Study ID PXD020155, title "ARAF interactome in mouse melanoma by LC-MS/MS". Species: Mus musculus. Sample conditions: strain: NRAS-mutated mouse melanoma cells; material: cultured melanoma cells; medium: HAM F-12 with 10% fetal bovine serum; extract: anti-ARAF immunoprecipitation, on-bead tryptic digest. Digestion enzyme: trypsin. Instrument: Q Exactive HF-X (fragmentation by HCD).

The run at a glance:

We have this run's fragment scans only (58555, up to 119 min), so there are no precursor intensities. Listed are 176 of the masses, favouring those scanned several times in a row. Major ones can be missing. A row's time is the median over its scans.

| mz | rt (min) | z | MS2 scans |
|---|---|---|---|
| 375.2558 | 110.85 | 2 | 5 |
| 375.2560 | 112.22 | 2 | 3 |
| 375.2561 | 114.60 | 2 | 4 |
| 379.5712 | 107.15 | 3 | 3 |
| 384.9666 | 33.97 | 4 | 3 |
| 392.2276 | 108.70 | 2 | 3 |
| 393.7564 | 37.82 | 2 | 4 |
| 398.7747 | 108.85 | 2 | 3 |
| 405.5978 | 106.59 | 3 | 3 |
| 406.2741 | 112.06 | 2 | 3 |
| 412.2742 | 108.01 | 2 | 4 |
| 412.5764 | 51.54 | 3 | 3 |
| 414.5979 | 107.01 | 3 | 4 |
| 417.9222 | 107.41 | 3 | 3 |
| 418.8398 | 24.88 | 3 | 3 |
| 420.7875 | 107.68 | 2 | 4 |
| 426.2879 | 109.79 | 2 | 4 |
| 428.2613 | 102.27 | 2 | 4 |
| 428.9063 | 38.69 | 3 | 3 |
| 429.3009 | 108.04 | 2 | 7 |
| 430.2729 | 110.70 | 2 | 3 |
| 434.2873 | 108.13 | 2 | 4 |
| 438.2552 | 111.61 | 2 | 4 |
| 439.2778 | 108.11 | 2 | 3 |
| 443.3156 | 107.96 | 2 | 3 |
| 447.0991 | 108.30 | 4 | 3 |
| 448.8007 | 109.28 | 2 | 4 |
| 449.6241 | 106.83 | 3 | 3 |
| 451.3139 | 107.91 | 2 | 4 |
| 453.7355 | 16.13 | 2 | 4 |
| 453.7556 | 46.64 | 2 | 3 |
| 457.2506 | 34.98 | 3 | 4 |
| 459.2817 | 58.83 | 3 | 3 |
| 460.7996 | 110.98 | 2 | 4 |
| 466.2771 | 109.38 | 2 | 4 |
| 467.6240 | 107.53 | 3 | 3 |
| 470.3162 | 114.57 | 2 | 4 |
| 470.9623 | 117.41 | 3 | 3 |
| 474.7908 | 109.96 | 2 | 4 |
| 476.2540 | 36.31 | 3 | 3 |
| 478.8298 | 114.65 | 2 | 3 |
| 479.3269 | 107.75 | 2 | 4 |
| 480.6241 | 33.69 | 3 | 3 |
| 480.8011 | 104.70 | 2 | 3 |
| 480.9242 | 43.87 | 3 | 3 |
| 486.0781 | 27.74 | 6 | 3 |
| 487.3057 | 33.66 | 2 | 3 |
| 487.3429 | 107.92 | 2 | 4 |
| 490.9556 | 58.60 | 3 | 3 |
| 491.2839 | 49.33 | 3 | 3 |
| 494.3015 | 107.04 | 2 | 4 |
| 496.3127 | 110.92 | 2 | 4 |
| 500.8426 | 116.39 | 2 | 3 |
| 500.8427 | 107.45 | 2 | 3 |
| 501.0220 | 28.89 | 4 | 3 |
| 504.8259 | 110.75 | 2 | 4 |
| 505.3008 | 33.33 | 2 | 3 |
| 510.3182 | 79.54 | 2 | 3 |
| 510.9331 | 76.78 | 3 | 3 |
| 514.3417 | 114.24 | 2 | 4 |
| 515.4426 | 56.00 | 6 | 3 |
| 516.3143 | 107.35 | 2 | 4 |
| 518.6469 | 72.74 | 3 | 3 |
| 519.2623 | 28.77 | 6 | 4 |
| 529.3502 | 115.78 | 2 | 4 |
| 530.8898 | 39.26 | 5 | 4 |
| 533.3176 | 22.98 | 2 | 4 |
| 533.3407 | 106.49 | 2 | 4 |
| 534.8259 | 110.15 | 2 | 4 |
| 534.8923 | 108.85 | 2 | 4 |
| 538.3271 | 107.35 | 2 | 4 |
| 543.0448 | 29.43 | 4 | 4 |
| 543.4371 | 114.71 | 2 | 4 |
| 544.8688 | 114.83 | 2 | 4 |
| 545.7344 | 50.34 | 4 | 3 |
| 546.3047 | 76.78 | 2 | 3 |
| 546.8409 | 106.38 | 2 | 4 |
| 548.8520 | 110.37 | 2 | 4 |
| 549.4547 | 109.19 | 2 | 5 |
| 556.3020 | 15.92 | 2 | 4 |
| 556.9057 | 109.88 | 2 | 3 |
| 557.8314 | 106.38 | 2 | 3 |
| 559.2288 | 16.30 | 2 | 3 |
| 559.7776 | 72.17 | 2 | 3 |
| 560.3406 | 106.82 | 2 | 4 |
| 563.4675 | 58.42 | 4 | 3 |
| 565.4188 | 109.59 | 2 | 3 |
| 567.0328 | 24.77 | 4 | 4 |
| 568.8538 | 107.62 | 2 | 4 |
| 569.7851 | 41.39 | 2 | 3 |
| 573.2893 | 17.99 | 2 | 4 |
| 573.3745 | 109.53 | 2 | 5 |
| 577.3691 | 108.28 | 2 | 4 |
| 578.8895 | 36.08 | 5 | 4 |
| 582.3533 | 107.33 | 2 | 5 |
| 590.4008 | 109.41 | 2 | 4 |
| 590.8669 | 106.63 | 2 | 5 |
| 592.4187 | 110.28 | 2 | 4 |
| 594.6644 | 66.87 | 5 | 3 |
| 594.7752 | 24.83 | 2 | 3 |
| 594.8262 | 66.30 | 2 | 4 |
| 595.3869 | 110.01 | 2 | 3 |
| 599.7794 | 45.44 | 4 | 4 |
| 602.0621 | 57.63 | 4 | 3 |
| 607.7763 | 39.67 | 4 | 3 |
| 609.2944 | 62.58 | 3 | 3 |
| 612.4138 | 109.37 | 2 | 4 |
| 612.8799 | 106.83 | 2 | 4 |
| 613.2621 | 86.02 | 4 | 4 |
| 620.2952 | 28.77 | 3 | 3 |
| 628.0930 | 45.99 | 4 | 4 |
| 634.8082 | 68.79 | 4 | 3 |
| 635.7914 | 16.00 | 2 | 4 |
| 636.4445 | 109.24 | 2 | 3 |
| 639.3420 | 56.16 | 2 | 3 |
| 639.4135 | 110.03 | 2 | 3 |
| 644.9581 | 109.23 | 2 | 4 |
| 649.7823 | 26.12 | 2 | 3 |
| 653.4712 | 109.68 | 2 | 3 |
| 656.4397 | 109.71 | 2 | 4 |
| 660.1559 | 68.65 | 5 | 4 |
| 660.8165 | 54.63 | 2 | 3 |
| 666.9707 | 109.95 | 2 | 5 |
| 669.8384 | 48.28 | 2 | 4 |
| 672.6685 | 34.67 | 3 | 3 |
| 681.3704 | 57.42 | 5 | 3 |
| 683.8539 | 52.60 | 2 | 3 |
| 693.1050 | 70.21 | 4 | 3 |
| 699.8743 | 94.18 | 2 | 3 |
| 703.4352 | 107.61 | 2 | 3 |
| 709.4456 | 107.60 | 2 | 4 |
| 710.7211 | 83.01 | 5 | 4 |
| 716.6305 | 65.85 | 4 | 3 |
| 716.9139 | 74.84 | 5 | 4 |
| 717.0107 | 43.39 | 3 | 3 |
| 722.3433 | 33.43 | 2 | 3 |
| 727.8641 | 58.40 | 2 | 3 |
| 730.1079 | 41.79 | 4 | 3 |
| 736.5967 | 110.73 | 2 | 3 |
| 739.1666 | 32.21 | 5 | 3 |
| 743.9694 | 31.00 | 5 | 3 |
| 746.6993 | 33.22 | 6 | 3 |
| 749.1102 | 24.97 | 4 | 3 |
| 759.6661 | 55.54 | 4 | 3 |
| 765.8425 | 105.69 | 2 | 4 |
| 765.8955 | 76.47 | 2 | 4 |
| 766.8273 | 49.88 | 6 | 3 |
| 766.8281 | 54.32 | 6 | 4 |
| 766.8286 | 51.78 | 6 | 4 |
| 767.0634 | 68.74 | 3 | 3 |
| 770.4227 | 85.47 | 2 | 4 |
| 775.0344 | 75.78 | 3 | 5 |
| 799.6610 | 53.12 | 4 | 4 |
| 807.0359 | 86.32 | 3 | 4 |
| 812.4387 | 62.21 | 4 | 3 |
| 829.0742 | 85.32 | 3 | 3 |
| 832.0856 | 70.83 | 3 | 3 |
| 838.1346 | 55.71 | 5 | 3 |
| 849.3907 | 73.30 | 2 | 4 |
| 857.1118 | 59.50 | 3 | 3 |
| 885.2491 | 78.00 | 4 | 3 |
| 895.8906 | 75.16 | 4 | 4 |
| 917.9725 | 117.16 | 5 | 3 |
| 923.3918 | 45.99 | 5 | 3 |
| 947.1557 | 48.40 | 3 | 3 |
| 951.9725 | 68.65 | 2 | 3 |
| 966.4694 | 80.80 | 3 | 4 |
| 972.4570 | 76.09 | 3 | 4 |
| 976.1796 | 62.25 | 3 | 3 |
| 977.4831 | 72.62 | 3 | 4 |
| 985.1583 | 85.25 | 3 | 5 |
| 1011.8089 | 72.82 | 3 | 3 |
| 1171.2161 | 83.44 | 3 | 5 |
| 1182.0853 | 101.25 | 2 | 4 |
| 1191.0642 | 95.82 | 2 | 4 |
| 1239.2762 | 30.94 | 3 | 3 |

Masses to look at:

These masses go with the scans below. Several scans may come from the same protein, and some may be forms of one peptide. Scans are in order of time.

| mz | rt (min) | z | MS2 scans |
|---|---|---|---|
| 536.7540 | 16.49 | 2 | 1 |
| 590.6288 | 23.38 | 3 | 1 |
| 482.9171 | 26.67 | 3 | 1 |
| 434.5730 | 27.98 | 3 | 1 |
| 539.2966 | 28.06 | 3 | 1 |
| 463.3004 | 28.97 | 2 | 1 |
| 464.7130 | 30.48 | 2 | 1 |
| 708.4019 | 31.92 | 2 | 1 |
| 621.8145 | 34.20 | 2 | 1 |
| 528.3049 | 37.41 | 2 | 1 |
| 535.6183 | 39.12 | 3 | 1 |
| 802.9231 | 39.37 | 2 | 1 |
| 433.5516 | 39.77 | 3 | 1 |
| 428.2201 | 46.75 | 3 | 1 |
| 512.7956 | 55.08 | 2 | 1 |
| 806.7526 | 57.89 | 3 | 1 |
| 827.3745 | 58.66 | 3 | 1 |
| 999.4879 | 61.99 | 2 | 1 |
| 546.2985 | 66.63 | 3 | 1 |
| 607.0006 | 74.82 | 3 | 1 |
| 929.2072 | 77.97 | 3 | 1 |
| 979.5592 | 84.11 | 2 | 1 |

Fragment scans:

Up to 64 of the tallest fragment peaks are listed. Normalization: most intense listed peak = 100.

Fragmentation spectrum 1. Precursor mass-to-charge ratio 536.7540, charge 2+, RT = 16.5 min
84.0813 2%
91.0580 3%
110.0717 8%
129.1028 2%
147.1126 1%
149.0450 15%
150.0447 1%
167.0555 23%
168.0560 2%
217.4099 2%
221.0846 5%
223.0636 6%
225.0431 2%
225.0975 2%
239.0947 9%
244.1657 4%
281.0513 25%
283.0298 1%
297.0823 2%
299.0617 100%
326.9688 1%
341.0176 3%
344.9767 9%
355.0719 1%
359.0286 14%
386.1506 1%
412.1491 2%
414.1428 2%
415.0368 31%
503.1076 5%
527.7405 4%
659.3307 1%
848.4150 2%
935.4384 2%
Fragment annotation:
H immonium 110.0717
precursor-H2O++ 527.7405
y8+ 935.4384
b2+ 225.0975
y7+ 848.4150
Assignment: HSDLEQTSR
Confidence in the match: very likely, 90%
Protein: Calcineurin-binding protein cabin-1 (Cabin1, G3X8Q1)

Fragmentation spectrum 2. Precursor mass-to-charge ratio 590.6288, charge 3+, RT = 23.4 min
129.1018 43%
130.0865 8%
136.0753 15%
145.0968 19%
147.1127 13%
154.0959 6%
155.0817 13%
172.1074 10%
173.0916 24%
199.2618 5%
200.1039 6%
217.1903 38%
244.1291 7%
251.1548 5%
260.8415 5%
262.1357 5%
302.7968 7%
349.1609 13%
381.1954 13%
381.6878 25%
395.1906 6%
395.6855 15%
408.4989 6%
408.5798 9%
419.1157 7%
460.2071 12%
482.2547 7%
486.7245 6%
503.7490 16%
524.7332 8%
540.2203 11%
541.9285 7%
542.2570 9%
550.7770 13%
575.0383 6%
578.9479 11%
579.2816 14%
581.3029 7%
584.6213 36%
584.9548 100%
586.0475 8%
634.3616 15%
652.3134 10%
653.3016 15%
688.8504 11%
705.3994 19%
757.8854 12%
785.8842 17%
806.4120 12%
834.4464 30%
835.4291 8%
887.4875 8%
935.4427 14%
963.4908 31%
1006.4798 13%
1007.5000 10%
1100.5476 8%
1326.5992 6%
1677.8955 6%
Fragment annotation:
precursor-NH3+++ 584.9548
y1-H2O+ 129.1018
precursor-H2O+++ 584.6213
y8+ 963.4908
y7+ 834.4464
y6+ 705.3994
y13++ 785.8842
b7-NH3++ 395.6855
y5+ 634.3616
b6-NH3+ 653.3016
Y immonium 136.0753
y9++ 550.7770
y1+ 147.1127
b8-NH3++ 460.2071
b5-NH3+ 540.2203
y11++ 688.8504
b6-H2O+ 652.3134
a2+ 172.1074
y9-NH3++ 542.2570
y9+ 1100.5476
y1-NH3+ 130.0865
b9-NH3++ 524.7332
y8++ 482.2547
b2+ 200.1039
b7-H2O++ 395.1906
Assignment: QAGHYLHEEAARYPK
Confidence in the match: near certain, 99%
Protein: Calcineurin-binding protein cabin-1 (Cabin1, G3X8Q1)

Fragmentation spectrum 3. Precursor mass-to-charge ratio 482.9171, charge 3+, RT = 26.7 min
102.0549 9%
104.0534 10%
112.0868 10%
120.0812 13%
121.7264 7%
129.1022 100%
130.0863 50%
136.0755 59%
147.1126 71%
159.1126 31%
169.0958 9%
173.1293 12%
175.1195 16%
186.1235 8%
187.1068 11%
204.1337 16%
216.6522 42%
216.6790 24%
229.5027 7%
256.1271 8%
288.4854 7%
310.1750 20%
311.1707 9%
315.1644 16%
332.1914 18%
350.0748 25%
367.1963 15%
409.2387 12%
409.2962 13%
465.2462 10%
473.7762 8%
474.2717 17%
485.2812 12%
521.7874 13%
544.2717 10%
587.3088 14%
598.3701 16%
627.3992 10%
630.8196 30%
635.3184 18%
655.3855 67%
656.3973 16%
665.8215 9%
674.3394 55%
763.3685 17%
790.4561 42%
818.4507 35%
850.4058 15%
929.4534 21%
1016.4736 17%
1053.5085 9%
Fragment annotation:
y1-H2O+ 129.1022
y1+ 147.1126
y12++ 674.3394
y1-NH3+ 130.0863
a2+ 159.1126
y11++ 630.8196
y3+ 332.1914
y2+ 204.1337
y3-NH3+ 315.1644
y10++ 587.3088
y9++ 521.7874
b2+ 187.1068
M immonium 104.0534
R-NH3 immonium 112.0868
y5+ 544.2717
y8++ 465.2462
y12-NH3++ 665.8215
b2-H2O+ 169.0958
b3-H2O+ 256.1271
y2-H2O+ 186.1235
Assignment: VSSMLQRTPDQGK
Confidence in the match: near certain, 99%
Protein: Calcineurin-binding protein cabin-1 (Cabin1, G3X8Q1)

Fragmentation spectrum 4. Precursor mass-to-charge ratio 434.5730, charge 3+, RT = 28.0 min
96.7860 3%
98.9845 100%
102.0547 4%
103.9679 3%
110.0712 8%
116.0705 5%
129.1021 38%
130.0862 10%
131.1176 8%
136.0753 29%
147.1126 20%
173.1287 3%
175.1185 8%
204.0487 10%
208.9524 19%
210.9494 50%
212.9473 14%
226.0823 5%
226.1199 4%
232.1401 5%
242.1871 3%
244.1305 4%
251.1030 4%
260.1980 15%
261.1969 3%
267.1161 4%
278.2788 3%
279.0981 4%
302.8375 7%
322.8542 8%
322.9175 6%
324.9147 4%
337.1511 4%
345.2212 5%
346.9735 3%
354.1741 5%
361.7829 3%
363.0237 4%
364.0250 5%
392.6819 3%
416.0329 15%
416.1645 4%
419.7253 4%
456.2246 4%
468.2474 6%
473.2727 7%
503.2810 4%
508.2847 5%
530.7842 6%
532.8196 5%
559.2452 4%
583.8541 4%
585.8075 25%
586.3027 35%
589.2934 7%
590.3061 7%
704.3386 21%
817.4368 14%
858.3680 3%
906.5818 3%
Fragment annotation:
y1-H2O+ 129.1021
y10-NH3++ 586.3027
y10-H2O++ 585.8075
y1+ 147.1126
y2+ 260.1980
y7+ 817.4368
y1-NH3+ 130.0862
y5+ 590.3061
y8++ 473.2727
b4-NH3+ 468.2474
y9++ 530.7842
y4+ 503.2810
E immonium 102.0547
y2-H2O+ 242.1871
Assignment: IQDKLNSNELK
Confidence in the match: near certain, 99%
Protein: Calcineurin-binding protein cabin-1 (Cabin1, G3X8Q1)

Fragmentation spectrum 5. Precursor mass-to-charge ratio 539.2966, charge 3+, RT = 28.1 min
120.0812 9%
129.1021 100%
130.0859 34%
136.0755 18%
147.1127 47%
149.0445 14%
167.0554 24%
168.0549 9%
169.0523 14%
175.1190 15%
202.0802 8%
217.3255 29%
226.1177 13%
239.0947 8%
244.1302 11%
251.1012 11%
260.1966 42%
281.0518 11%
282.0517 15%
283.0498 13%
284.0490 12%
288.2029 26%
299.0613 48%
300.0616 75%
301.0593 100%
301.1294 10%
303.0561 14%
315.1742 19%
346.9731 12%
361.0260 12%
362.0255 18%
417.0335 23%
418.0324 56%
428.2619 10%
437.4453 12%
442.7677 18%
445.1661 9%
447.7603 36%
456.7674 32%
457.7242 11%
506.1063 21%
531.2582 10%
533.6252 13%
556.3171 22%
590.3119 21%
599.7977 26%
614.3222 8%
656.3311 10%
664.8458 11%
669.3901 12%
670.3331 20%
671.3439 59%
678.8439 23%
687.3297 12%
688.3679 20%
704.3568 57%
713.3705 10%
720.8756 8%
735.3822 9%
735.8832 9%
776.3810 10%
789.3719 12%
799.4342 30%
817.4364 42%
Compared with scan 4, the neutral mass is about 314.17 Da heavier. Shared peaks include that scan's y1+, y2+, y5+ and y7+.
Fragment annotation:
y1-H2O+ 129.1021
b6+ 671.3439
y6+ 704.3568
y1+ 147.1127
y7+ 817.4364
y2+ 260.1966
b8-H2O++ 447.7603
y1-NH3+ 130.0859
b8++ 456.7674
b7+ 799.4342
b12++ 678.8439
b5+ 556.3171
y5+ 590.3119
b12-NH3++ 670.3331
b3+ 315.1742
precursor-NH3+++ 533.6252
y6-NH3+ 687.3297
b4+ 428.2619
int NSNE 445.1661
b13++ iso1 735.8832
b13++ 735.3822
b11++ 614.3222
Assignment: ASRIQDKLNSNELK
Confidence in the match: near certain, 99%
Protein: Calcineurin-binding protein cabin-1 (Cabin1, G3X8Q1)

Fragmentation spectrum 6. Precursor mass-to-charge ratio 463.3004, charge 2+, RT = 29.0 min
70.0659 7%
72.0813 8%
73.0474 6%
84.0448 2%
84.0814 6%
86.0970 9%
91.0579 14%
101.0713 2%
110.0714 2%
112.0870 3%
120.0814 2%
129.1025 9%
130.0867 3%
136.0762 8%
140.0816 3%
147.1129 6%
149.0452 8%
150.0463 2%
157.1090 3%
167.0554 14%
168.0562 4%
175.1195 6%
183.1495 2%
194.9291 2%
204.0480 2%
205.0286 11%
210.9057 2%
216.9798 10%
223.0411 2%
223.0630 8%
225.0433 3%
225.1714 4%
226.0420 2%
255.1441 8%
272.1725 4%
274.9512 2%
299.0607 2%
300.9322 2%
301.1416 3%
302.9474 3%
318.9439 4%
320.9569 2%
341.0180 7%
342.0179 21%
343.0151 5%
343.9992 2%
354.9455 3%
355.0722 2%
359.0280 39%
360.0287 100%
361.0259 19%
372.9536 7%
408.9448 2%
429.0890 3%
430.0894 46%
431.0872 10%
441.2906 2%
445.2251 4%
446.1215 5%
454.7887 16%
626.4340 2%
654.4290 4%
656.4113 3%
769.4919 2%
Fragment annotation:
precursor-NH3++ 454.7887
L/I immonium 86.0970
y2-NH3+ 255.1441
V immonium 72.0813
P immonium 70.0659
y1+ 175.1195
b6+ 654.4290
y2+ 272.1725
y1-H2O+ 157.1090
y6+ 656.4113
R-NH3 immonium 112.0870
a6+ 626.4340
y7+ 769.4919
Assignment: RIATIVPR
Confidence in the match: very likely, 90%
Protein: Calcineurin-binding protein cabin-1 (Cabin1, G3X8Q1)

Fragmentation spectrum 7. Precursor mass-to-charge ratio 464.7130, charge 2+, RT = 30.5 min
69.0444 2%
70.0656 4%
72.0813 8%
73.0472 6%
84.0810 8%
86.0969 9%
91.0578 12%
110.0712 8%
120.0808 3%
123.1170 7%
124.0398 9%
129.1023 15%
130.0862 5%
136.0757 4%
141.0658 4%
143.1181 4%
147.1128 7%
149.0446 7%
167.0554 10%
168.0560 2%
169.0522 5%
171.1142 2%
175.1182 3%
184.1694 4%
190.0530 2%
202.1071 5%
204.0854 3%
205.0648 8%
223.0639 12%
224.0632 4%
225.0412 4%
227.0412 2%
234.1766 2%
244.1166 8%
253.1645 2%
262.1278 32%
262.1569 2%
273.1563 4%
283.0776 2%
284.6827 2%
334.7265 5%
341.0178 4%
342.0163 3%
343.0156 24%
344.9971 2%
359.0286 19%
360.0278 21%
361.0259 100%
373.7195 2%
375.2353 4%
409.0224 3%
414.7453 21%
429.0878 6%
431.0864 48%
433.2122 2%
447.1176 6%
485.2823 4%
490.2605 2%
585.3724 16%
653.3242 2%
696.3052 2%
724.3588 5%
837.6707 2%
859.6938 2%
Fragment annotation:
L/I immonium 86.0969
b2+ 205.0648
y6+ 724.3588
y3+ 375.2353
b2-CH4SO+ 141.0658
Y immonium 136.0757
y1+ 175.1182
y5+ 653.3242
y4+ 490.2605
Assignment: GM[+15.9949]AYDLSR
Confidence in the match: very likely, 90%
Protein: Calcineurin-binding protein cabin-1 (Cabin1, G3X8Q1)

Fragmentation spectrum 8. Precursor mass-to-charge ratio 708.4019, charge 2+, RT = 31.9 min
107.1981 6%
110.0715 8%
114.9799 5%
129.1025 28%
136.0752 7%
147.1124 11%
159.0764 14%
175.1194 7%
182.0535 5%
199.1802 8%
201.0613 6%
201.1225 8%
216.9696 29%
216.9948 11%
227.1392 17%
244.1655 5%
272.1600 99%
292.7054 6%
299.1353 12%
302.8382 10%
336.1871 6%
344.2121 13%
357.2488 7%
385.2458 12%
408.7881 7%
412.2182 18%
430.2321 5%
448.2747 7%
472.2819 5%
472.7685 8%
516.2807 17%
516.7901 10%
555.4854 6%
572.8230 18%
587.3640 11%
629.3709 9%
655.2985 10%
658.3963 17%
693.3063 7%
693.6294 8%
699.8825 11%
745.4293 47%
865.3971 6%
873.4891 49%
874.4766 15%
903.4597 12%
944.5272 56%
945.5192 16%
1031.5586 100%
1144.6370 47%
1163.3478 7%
Fragment annotation:
y10+ 1031.5586
b3+ 272.1600
y9+ 944.5272
y8+ 873.4891
y11+ 1144.6370
y7+ 745.4293
y1-H2O+ 129.1025
y11++ 572.8230
y10++ 516.2807
y6+ 658.3963
b2+ 159.0764
b4+ 385.2458
y5+ 587.3640
precursor-NH3++ 699.8825
y1+ 147.1124
y12++ 629.3709
int LS 201.1225
y9++ 472.7685
a4+ 357.2488
a3+ 244.1655
b5+ 472.2819
Assignment: SAILSAQSAANVRK
Confidence in the match: near certain, 99%
Protein: Calcineurin-binding protein cabin-1 (Cabin1, G3X8Q1)

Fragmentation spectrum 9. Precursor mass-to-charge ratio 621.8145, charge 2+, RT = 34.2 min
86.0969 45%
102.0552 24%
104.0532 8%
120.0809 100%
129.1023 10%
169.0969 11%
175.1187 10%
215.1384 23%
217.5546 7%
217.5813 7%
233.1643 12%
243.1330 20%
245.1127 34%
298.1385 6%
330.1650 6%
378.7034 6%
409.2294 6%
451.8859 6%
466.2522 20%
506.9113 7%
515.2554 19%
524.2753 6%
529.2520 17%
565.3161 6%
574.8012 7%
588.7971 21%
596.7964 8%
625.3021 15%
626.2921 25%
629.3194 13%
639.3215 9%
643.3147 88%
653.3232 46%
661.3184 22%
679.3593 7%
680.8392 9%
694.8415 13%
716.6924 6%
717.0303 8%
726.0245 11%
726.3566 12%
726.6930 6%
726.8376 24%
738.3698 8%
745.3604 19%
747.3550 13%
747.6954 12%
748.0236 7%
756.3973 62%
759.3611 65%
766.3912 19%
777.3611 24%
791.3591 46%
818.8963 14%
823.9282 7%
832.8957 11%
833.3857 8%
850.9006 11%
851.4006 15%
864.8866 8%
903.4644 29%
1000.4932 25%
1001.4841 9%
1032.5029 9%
Fragment annotation:
F immonium 120.0809
b7-H2O+ 759.3611
L/I immonium 86.0969
y9+ 1000.4932
E immonium 102.0552
a2+ 215.1384
y4+ 466.2522
b2+ 243.1330
y7+ 766.3912
y1+ 175.1187
y6+ 679.3593
y5+ 565.3161
y3+ 409.2294
b3+ 330.1650
Assignment: LESFSNVGPHR
Confidence in the match: near certain, 99%
Protein: Calcineurin-binding protein cabin-1 (Cabin1, G3X8Q1)

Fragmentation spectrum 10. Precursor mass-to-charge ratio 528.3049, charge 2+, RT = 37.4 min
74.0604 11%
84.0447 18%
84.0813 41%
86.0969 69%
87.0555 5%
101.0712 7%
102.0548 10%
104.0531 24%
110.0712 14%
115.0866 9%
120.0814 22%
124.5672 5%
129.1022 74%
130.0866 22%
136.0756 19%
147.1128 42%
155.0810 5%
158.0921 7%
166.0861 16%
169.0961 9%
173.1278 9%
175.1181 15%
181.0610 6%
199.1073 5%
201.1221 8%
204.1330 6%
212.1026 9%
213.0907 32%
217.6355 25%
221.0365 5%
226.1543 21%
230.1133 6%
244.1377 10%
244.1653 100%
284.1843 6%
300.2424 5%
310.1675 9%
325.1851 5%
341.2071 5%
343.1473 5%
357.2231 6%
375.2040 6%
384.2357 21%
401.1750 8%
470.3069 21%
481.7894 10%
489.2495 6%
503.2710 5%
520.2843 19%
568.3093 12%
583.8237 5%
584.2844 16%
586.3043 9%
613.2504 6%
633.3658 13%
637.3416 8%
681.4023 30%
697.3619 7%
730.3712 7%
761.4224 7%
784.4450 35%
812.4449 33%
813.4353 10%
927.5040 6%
Fragment annotation:
y2+ 244.1653
y1-H2O+ 129.1022
L/I immonium 86.0969
y1+ 147.1128
K-NH3 immonium 84.0813
a7+ 784.4450
b7+ 812.4449
b6+ 681.4023
M immonium 104.0531
y1-NH3+ 130.0866
y2-H2O+ 226.1543
b4+ 470.3069
b2+ 244.1377
y5+ 586.3043
y4+ 489.2495
b5++ 284.1843
y3+ 375.2040
b3+ 357.2231
N immonium 87.0555
b6++ 341.2071
int LPN 325.1851
Assignment: SRLLPNMPK
Confidence in the match: near certain, 99%
Protein: Calcineurin-binding protein cabin-1 (Cabin1, G3X8Q1)

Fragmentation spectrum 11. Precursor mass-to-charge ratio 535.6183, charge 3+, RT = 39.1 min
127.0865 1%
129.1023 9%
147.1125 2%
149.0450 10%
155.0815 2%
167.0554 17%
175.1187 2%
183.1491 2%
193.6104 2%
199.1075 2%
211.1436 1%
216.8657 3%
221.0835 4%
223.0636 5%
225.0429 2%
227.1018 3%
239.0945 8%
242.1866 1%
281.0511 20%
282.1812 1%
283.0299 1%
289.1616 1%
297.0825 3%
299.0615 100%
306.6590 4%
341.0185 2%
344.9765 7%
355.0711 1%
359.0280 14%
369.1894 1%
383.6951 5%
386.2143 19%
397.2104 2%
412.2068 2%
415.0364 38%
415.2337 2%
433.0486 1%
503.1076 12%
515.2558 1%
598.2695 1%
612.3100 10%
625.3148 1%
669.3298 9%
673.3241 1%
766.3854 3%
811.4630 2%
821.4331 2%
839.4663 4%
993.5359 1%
Fragment annotation:
y4+ 386.2143
y6+ 612.3100
y7+ 669.3298
y8++ 383.6951
b9+ 839.4663
y6++ 306.6590
y8+ 766.3854
y1+ 175.1187
y4++ 193.6104
y9++ 412.2068
a9+ 811.4630
y4-NH3+ 369.1894
y15-H2O++ 673.3241
b2+ 242.1866
y5+ 515.2558
b11+ 993.5359
y3+ 289.1616
Assignment: KLPLADGSGPGPEPGGR
Confidence in the match: near certain, 99%
Protein: Calcineurin-binding protein cabin-1 (Cabin1, G3X8Q1)

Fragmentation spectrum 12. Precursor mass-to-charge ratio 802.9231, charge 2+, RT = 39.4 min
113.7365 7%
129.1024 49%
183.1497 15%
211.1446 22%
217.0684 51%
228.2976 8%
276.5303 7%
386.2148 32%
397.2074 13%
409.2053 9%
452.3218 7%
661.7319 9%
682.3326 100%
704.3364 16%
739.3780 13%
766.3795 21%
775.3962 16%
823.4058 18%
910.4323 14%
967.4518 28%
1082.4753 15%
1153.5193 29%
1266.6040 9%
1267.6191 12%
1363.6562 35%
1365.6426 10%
Fragment annotation:
y15++ 682.3326
y15+ 1363.6562
y4+ 386.2148
y13+ 1153.5193
y11+ 967.4518
int LP 211.1446
y8+ 766.3795
y9+ 823.4058
int LP-CO 183.1497
y12+ 1082.4753
y10+ 910.4323
int PLAD 397.2074
y14+ 1266.6040
b4+ 452.3218
Assignment: KLPLADGSGPGPEPGGR
Confidence in the match: near certain, 99%
Protein: Calcineurin-binding protein cabin-1 (Cabin1, G3X8Q1)

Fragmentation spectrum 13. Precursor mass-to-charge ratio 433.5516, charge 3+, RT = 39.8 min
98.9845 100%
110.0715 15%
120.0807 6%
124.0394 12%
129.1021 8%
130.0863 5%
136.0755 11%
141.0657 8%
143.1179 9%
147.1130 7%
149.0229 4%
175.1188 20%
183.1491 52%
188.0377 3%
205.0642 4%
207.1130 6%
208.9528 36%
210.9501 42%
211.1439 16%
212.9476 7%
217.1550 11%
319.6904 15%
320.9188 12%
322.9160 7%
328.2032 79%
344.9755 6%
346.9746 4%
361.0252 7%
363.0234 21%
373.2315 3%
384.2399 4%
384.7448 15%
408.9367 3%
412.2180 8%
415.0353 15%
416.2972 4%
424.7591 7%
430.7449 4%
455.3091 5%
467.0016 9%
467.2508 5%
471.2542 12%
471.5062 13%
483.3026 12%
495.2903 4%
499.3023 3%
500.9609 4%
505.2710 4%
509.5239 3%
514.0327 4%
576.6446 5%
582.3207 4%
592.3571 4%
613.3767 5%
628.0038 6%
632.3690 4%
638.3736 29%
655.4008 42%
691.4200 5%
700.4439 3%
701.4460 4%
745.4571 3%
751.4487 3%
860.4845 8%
Against scan 7, the neutral mass is about 370.22 Da heavier. Recurring here: that scan's b2+. Shifted by that mass: that scan's y3+ to 745.4571 (y6+ here), y4+ to 860.4845 (y7+ here).
Fragment annotation:
Y immonium 136.0755
y7+ 860.4845
y1-H2O+ 129.1021
precursor-CH4SO+++ 412.2180
b2-CH4SO+ 141.0657
y1+ 147.1130
y1-NH3+ 130.0863
y5+ 632.3690
b2+ 205.0642
y7++ 430.7449
y6++ 373.2315
y6+ 745.4571
Assignment: GM[+15.9949]AYDLSRIEK
Confidence in the match: very likely, 90%
Protein: Calcineurin-binding protein cabin-1 (Cabin1, G3X8Q1)

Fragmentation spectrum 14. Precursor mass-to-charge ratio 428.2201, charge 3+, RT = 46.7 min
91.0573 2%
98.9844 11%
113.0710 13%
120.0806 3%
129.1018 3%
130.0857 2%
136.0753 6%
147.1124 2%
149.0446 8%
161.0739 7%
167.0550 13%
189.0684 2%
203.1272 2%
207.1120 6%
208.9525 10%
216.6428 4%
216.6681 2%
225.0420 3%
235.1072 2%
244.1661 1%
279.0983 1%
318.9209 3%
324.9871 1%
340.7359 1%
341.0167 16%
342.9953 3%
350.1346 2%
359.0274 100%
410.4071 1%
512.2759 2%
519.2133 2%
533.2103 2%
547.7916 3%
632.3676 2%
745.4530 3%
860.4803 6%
Relative to scan 13, the neutral mass is about 15.99 Da lighter. Shared peaks include scan 13's y1+, y5+, y6+ and y7+. Shifted by that mass: scan 13's b2+ to 189.0684.
Fragment annotation:
a2+ 161.0739
Y immonium 136.0753
y7+ 860.4803
y1-H2O+ 129.1018
y9++ 547.7916
y6+ 745.4530
y5+ 632.3676
y8++ 512.2759
b2+ 189.0684
y1-NH3+ 130.0857
y1+ 147.1124
Assignment: GMAYDLSRIEK
Confidence in the match: very likely, 90%
Protein: Calcineurin-binding protein cabin-1 (Cabin1, G3X8Q1)

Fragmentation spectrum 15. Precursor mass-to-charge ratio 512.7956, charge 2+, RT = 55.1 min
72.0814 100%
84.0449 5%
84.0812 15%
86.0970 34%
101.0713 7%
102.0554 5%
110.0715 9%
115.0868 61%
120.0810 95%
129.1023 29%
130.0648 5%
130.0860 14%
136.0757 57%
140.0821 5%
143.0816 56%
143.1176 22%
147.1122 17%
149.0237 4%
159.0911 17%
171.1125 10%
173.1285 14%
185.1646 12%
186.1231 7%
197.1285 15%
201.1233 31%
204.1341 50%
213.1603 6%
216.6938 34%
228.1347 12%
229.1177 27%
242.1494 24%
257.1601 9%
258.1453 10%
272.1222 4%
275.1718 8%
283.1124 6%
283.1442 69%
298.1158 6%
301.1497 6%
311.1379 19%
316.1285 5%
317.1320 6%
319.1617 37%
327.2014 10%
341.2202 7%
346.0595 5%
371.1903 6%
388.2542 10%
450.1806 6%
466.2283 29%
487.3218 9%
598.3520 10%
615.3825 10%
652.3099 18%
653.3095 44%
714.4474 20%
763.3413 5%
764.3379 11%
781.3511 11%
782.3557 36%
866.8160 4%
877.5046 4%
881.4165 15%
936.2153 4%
Fragment annotation:
V immonium 72.0814
F immonium 120.0810
a2+ 283.1442
Y immonium 136.0757
L/I immonium 86.0970
y1-H2O+ 129.1023
y6+ 714.4474
b2+ 311.1379
y1+ 147.1122
K-NH3 immonium 84.0812
y1-NH3+ 130.0860
int VQV 327.2014
y5+ 615.3825
y5-NH3+ 598.3520
y3+ 388.2542
y2-NH3+ 258.1453
y2-H2O+ 257.1601
y4+ 487.3218
y2+ 275.1718
Q immonium 101.0713
Q-NH3 immonium 84.0449
y7+ 877.5046
Assignment: FYVQVLQK
Confidence in the match: near certain, 99%
Protein: Calcineurin-binding protein cabin-1 (Cabin1, G3X8Q1)

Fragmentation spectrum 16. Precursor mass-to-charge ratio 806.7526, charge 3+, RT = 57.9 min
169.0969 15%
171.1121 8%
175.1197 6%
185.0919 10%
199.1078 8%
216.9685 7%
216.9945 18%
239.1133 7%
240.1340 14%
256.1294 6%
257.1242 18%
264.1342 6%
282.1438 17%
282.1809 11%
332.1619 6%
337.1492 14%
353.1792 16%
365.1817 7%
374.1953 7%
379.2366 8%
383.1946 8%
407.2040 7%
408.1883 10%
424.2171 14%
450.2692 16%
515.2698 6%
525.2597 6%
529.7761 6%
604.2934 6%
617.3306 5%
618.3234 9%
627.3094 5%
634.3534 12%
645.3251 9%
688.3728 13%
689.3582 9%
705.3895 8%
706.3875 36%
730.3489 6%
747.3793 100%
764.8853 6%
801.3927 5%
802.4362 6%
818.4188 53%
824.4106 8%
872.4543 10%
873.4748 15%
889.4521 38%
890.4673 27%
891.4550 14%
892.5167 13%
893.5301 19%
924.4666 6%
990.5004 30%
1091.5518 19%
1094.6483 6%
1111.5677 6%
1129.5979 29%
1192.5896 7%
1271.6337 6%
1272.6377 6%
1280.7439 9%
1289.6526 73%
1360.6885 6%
Fragment annotation:
y7+ 747.3793
y13+ 1289.6526
y8+ 818.4188
y9+ 889.4521
b7+ 706.3875
y10+ 990.5004
b12+ 1129.5979
b9+ 890.4673
y11+ 1091.5518
b2+ 257.1242
int PSP 282.1438
int PAPLA 450.2692
int APSP 353.1792
int PA 169.0969
int PAA 240.1340
int PSPAA 424.2171
b3-NH3+ 337.1492
b7-H2O+ 688.3728
int APL 282.1809
int PS 185.0919
b4-NH3+ 408.1883
b9-H2O+ 872.4543
b7-NH3+ 689.3582
y13++ 645.3251
b6-NH3+ 618.3234
int PT 199.1078
int PT-CO 171.1121
int PAPL 379.2366
y7++ 374.1953
b4-H2O+ 407.2040
b2-H2O+ 239.1133
y12+ 1192.5896
y14+ 1360.6885
y13-NH3+ 1272.6377
int PSP-H2O 264.1342
y1+ 175.1197
y16++ 764.8853
int APS 256.1294
y13-H2O+ 1271.6337
y7-NH3+ 730.3489
y8-NH3+ 801.3927
Assignment: QQPAPLAPSPAAPTTTAAPTTMAAR
Confidence in the match: near certain, 99%
Protein: Calcineurin-binding protein cabin-1 (Cabin1, G3X8Q1)

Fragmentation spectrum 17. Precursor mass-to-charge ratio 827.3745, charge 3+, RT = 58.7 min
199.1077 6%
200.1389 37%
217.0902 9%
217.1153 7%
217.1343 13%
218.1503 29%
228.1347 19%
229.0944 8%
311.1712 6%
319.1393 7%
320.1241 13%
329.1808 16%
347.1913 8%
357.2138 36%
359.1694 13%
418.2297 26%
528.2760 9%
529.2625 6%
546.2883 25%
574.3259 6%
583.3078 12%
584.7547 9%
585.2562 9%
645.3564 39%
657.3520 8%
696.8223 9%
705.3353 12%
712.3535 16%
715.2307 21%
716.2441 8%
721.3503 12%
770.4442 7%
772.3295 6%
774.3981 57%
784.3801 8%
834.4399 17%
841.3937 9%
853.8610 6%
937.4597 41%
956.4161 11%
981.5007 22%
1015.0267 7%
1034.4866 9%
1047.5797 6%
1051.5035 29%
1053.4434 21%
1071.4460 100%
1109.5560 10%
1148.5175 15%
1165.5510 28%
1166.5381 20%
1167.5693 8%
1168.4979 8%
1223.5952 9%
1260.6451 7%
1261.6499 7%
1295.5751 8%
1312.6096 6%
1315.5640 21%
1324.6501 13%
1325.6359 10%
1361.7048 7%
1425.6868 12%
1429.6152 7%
Fragment annotation:
b9+ 1071.4460
y7+ 774.3981
y8+ 937.4597
y6+ 645.3564
y2-H2O+ 200.1389
b3+ 357.2138
y9+ 1051.5035
y2+ 218.1503
y10+ 1165.5510
y4+ 418.2297
y5+ 546.2883
b9-H2O+ 1053.4434
b11+ 1315.5640
b6+ 712.3535
y3-H2O+ 329.1808
y10-NH3+ 1148.5175
int PFN 359.1694
y12++ 705.3353
b5+ 583.3078
b8+ 956.4161
b7+ 841.3937
b10++ iso1 585.2562
y12-NH3++ 696.8223
b10++ 584.7547
y9-NH3+ 1034.4866
y5-H2O+ 528.2760
b10+ 1168.4979
y3+ 347.1913
int NN 229.0944
y11-NH3+ 1295.5751
b12+ 1429.6152
y11+ 1312.6096
y5-NH3+ 529.2625
b13++ 772.3295
b14++ 853.8610
Assignment: KLDPEEEDDPFNNYEVQAEAK
Confidence in the match: near certain, 99%
Protein: Calcineurin-binding protein cabin-1 (Cabin1, G3X8Q1)
Probable co-eluting peptide: NLTTNQFLM[+15.9949]QEVAK (2+), giving b2+ 228.1347, y6+ 721.3503, y7+ 834.4399, y8+ 981.5007, y11+ 1324.6501

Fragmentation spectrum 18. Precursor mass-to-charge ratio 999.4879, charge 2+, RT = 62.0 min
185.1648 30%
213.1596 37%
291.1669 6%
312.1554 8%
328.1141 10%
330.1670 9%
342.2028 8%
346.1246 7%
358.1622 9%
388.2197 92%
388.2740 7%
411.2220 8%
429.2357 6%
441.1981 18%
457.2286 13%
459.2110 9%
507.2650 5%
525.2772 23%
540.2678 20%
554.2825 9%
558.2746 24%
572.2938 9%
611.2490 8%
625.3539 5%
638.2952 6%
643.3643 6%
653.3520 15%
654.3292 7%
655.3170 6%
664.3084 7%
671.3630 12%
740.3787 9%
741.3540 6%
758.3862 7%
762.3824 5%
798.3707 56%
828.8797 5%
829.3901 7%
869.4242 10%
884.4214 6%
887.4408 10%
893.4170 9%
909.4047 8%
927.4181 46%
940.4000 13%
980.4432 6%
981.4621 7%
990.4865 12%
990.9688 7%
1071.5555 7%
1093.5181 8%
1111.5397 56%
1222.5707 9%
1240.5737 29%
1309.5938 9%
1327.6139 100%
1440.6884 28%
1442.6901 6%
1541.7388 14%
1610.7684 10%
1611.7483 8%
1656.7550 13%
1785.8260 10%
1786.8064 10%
Fragment annotation:
y13+ 1327.6139
y4+ 388.2197
y8+ 798.3707
y11+ 1111.5397
y9+ 927.4181
b2+ 213.1596
a2+ 185.1648
y12+ 1240.5737
y14+ 1440.6884
b5+ 558.2746
y5+ 525.2772
b5-H2O+ 540.2678
b6-H2O+ 653.3520
y15+ 1541.7388
y16+ 1656.7550
b4+ 457.2286
precursor-H2O++ 990.4865
b6+ 671.3630
int EDT-H2O 328.1141
b8+ 887.4408
y17+ 1785.8260
b8-H2O+ 869.4242
b15+ 1610.7684
int DTL 330.1670
int LED 358.1622
y12-H2O+ 1222.5707
b7-H2O+ 740.3787
y17++ 893.4170
y13-H2O+ 1309.5938
int LEDT 459.2110
int DTL-H2O 312.1554
b3+ 342.2028
y9-H2O+ 909.4047
y11-H2O+ 1093.5181
precursor-NH3++ 990.9688
int EDT 346.1246
y13++ 664.3084
b10+ 1071.5555
y6+ 654.3292
b7+ 758.3862
a4+ 429.2357
y7+ 741.3540
y10-H2O+ 980.4432
y17-H2O++ 884.4214
a6+ 643.3643
y3+ 291.1669
y13-H2O++ 655.3170
y15-H2O++ 762.3824
y16++ 828.8797
y5-H2O+ 507.2650
Assignment: VLEDTLSELAEGSEHPGSK
Confidence in the match: near certain, 99%
Protein: Calcineurin-binding protein cabin-1 (Cabin1, G3X8Q1)

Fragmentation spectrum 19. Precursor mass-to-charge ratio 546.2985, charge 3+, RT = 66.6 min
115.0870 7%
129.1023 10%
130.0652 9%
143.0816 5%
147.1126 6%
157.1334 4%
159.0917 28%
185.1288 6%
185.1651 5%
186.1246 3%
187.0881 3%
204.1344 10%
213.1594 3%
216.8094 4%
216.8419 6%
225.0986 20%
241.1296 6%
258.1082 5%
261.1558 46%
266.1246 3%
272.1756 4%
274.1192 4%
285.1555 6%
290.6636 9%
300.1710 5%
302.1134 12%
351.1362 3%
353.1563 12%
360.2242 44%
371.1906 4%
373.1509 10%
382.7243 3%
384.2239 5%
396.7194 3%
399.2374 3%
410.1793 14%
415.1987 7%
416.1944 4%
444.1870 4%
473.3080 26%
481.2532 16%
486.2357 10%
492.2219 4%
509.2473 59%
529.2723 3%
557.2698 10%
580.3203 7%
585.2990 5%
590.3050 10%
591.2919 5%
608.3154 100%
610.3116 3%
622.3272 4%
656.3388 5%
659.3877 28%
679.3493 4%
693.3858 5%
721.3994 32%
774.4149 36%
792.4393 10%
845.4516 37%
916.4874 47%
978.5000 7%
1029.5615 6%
Fragment annotation:
b6+ 608.3154
b5+ 509.2473
y9+ 916.4874
y3+ 261.1558
y4+ 360.2242
y8+ 845.4516
y7+ 774.4149
b7+ 721.3994
W immonium 159.0917
y6+ 659.3877
y5+ 473.3080
b2+ 225.0986
a5+ 481.2532
b4+ 410.1793
int DW 302.1134
b3+ 353.1563
y1-H2O+ 129.1023
b8+ 792.4393
int ADW 373.1509
y2+ 204.1344
b6-H2O+ 590.3050
int ADWL 486.2357
a6+ 580.3203
int DWL 415.1987
b10+ 978.5000
int AA-CO 115.0870
y1+ 147.1126
int QGV 285.1555
int IA 185.1288
int VI-CO 185.1651
int AA 143.0816
int WL 300.1710
int QGVV 384.2239
b6-NH3+ 591.2919
int AAD 258.1082
int DW-CO 274.1192
int WL-CO 272.1756
int AADW 444.1870
int IA-CO 157.1334
b5-NH3+ 492.2219
int IAAD 371.1906
y2-H2O+ 186.1246
int VI 213.1594
int HQ 266.1246
b8++ 396.7194
int WLV 399.2374
Assignment: SHQGVVIAADWLVGGK
Confidence in the match: near certain, 99%
Protein: WD repeat-containing protein 37 (Wdr37, Q8CBE3)

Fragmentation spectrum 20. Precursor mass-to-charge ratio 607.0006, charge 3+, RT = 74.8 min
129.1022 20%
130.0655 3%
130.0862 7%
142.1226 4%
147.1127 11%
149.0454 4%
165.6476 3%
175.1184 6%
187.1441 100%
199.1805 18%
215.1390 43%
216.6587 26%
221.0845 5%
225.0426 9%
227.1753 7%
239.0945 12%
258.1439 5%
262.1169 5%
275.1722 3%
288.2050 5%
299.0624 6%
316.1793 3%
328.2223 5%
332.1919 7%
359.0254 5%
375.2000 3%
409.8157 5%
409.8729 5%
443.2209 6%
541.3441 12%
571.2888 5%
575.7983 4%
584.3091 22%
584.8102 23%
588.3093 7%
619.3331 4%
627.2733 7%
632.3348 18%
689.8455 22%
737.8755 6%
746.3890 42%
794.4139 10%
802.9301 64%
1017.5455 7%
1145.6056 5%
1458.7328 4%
Fragment annotation:
a2+ 187.1441
y13++ 802.9301
b2+ 215.1390
y12++ 746.3890
y11++ 689.8455
y1-H2O+ 129.1022
int LL-CO 199.1805
y10++ 632.3348
y1+ 147.1127
y13-NH3++ 794.4139
y3+ 332.1919
int LL 227.1753
y1-NH3+ 130.0862
y5+ 588.3093
y12-NH3++ 737.8755
y4-NH3+ 443.2209
b3+ 328.2223
y2-NH3+ 258.1439
y5-NH3+ 571.2888
y2+ 275.1722
Assignment: TLLLDAYRVWQQGQK
Confidence in the match: near certain, 99%
Protein: Calcineurin-binding protein cabin-1 (Cabin1, G3X8Q1)

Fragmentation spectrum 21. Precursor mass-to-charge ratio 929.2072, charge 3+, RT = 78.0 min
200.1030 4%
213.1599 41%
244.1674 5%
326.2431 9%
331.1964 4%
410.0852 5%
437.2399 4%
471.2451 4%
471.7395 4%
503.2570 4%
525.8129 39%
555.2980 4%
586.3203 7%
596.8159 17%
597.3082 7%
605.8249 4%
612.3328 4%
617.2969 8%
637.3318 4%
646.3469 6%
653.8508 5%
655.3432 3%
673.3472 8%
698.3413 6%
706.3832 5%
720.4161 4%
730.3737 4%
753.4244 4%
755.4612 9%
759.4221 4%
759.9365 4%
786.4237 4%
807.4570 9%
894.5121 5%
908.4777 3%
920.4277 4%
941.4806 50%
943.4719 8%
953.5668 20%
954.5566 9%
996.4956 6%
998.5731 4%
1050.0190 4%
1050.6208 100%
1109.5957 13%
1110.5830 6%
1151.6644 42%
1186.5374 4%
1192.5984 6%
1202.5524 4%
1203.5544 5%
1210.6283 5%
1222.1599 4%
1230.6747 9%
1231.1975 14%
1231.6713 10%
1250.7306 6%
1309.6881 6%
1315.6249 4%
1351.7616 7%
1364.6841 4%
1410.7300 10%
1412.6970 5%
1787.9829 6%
Fragment annotation:
y10+ 1050.6208
y11+ 1151.6644
b2+ 213.1599
y10++ 525.8129
y9+ 953.5668
y24++ 1230.6747
y7+ 755.4612
b3+ 326.2431
int PSATTK 586.3203
y13+ 1351.7616
y17+ 1787.9829
y12+ 1250.7306
y17++ 894.5121
y2+ 244.1674
y3+ 331.1964
b15-NH3++ 759.9365
b10+ 998.5731
b15-H2O++ 759.4221
y24-NH3++ 1222.1599
int PPEI 437.2399
Assignment: LVIPSATTKSPPEITVTPPTPTLLSPK
Confidence in the match: very likely, 90%
Protein: Calcineurin-binding protein cabin-1 (Cabin1, G3X8Q1)

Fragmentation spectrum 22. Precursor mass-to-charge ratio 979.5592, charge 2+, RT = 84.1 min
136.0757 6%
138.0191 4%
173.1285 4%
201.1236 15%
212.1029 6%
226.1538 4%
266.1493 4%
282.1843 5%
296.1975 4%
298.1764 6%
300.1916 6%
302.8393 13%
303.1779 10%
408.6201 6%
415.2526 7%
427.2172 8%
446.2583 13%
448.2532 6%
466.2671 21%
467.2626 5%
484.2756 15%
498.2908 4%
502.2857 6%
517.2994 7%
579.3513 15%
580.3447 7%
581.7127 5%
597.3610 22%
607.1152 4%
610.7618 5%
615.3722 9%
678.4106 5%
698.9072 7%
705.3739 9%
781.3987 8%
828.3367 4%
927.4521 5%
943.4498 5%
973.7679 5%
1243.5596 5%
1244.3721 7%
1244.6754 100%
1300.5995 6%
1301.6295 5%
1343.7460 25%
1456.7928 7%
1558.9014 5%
Fragment annotation:
y12+ 1244.6754
y13+ 1343.7460
b6-H2O+ 597.3610
b2+ 201.1236
b5-H2O+ 484.2756
y4+ 446.2583
y7+ 705.3739
b6+ 615.3722
int PSEL 427.2172
y5+ 517.2994
int IVTT 415.2526
b3+ 300.1916
b5+ 502.2857
b3-H2O+ 282.1843
a2+ 173.1285
Assignment: SIVTTLVPSELISTAPTTK
Confidence in the match: very likely, 90%
Protein: Nuclear receptor coactivator 6 (Ncoa6, Q9JL19)

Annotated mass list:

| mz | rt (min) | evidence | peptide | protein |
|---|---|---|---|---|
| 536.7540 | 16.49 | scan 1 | HSDLEQTSR | Cabin1 |
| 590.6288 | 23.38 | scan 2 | QAGHYLHEEAARYPK | Cabin1 |
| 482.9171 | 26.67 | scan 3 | VSSMLQRTPDQGK | Cabin1 |
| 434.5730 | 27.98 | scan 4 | IQDKLNSNELK | Cabin1 |
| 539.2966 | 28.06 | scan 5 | ASRIQDKLNSNELK | Cabin1 |
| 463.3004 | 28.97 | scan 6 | RIATIVPR | Cabin1 |
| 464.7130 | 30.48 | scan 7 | GM[+15.9949]AYDLSR | Cabin1 |
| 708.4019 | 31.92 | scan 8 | SAILSAQSAANVRK | Cabin1 |
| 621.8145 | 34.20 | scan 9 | LESFSNVGPHR | Cabin1 |
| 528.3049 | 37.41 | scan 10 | SRLLPNMPK | Cabin1 |
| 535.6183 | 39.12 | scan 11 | KLPLADGSGPGPEPGGR | Cabin1 |
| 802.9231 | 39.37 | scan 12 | KLPLADGSGPGPEPGGR | Cabin1 |
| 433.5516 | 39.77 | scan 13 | GM[+15.9949]AYDLSRIEK | Cabin1 |
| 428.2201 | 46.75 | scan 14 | GMAYDLSRIEK | Cabin1 |
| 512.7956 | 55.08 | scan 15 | FYVQVLQK | Cabin1 |
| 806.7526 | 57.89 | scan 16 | QQPAPLAPSPAAPTTTAAPTTMAAR | Cabin1 |
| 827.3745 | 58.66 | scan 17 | KLDPEEEDDPFNNYEVQAEAK | Cabin1 |
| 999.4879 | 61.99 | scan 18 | VLEDTLSELAEGSEHPGSK | Cabin1 |
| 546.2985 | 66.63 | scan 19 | SHQGVVIAADWLVGGK | Wdr37 |
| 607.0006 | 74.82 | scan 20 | TLLLDAYRVWQQGQK | Cabin1 |
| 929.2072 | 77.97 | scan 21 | LVIPSATTKSPPEITVTPPTPTLLSPK | Cabin1 |
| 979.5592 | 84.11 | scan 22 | SIVTTLVPSELISTAPTTK | Ncoa6 |

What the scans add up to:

- Scans 1, 2, 3, 4, 5, 6, 7, 8, 9, 10, 11, 12, 13, 14, 15, 16, 17, 18, 20 and 21: 18 peptides of Calcineurin-binding protein cabin-1 (Cabin1, G3X8Q1). These scans cover residues 424-455, 915-922, 1011-1018, 1100-1113, 1232-1246, 1625-1637, 1659-1677, 1708-1724, 1770-1778, 1808-1832, 1859-1884, 2093-2128 and 2141-2154 of its 2187 residues.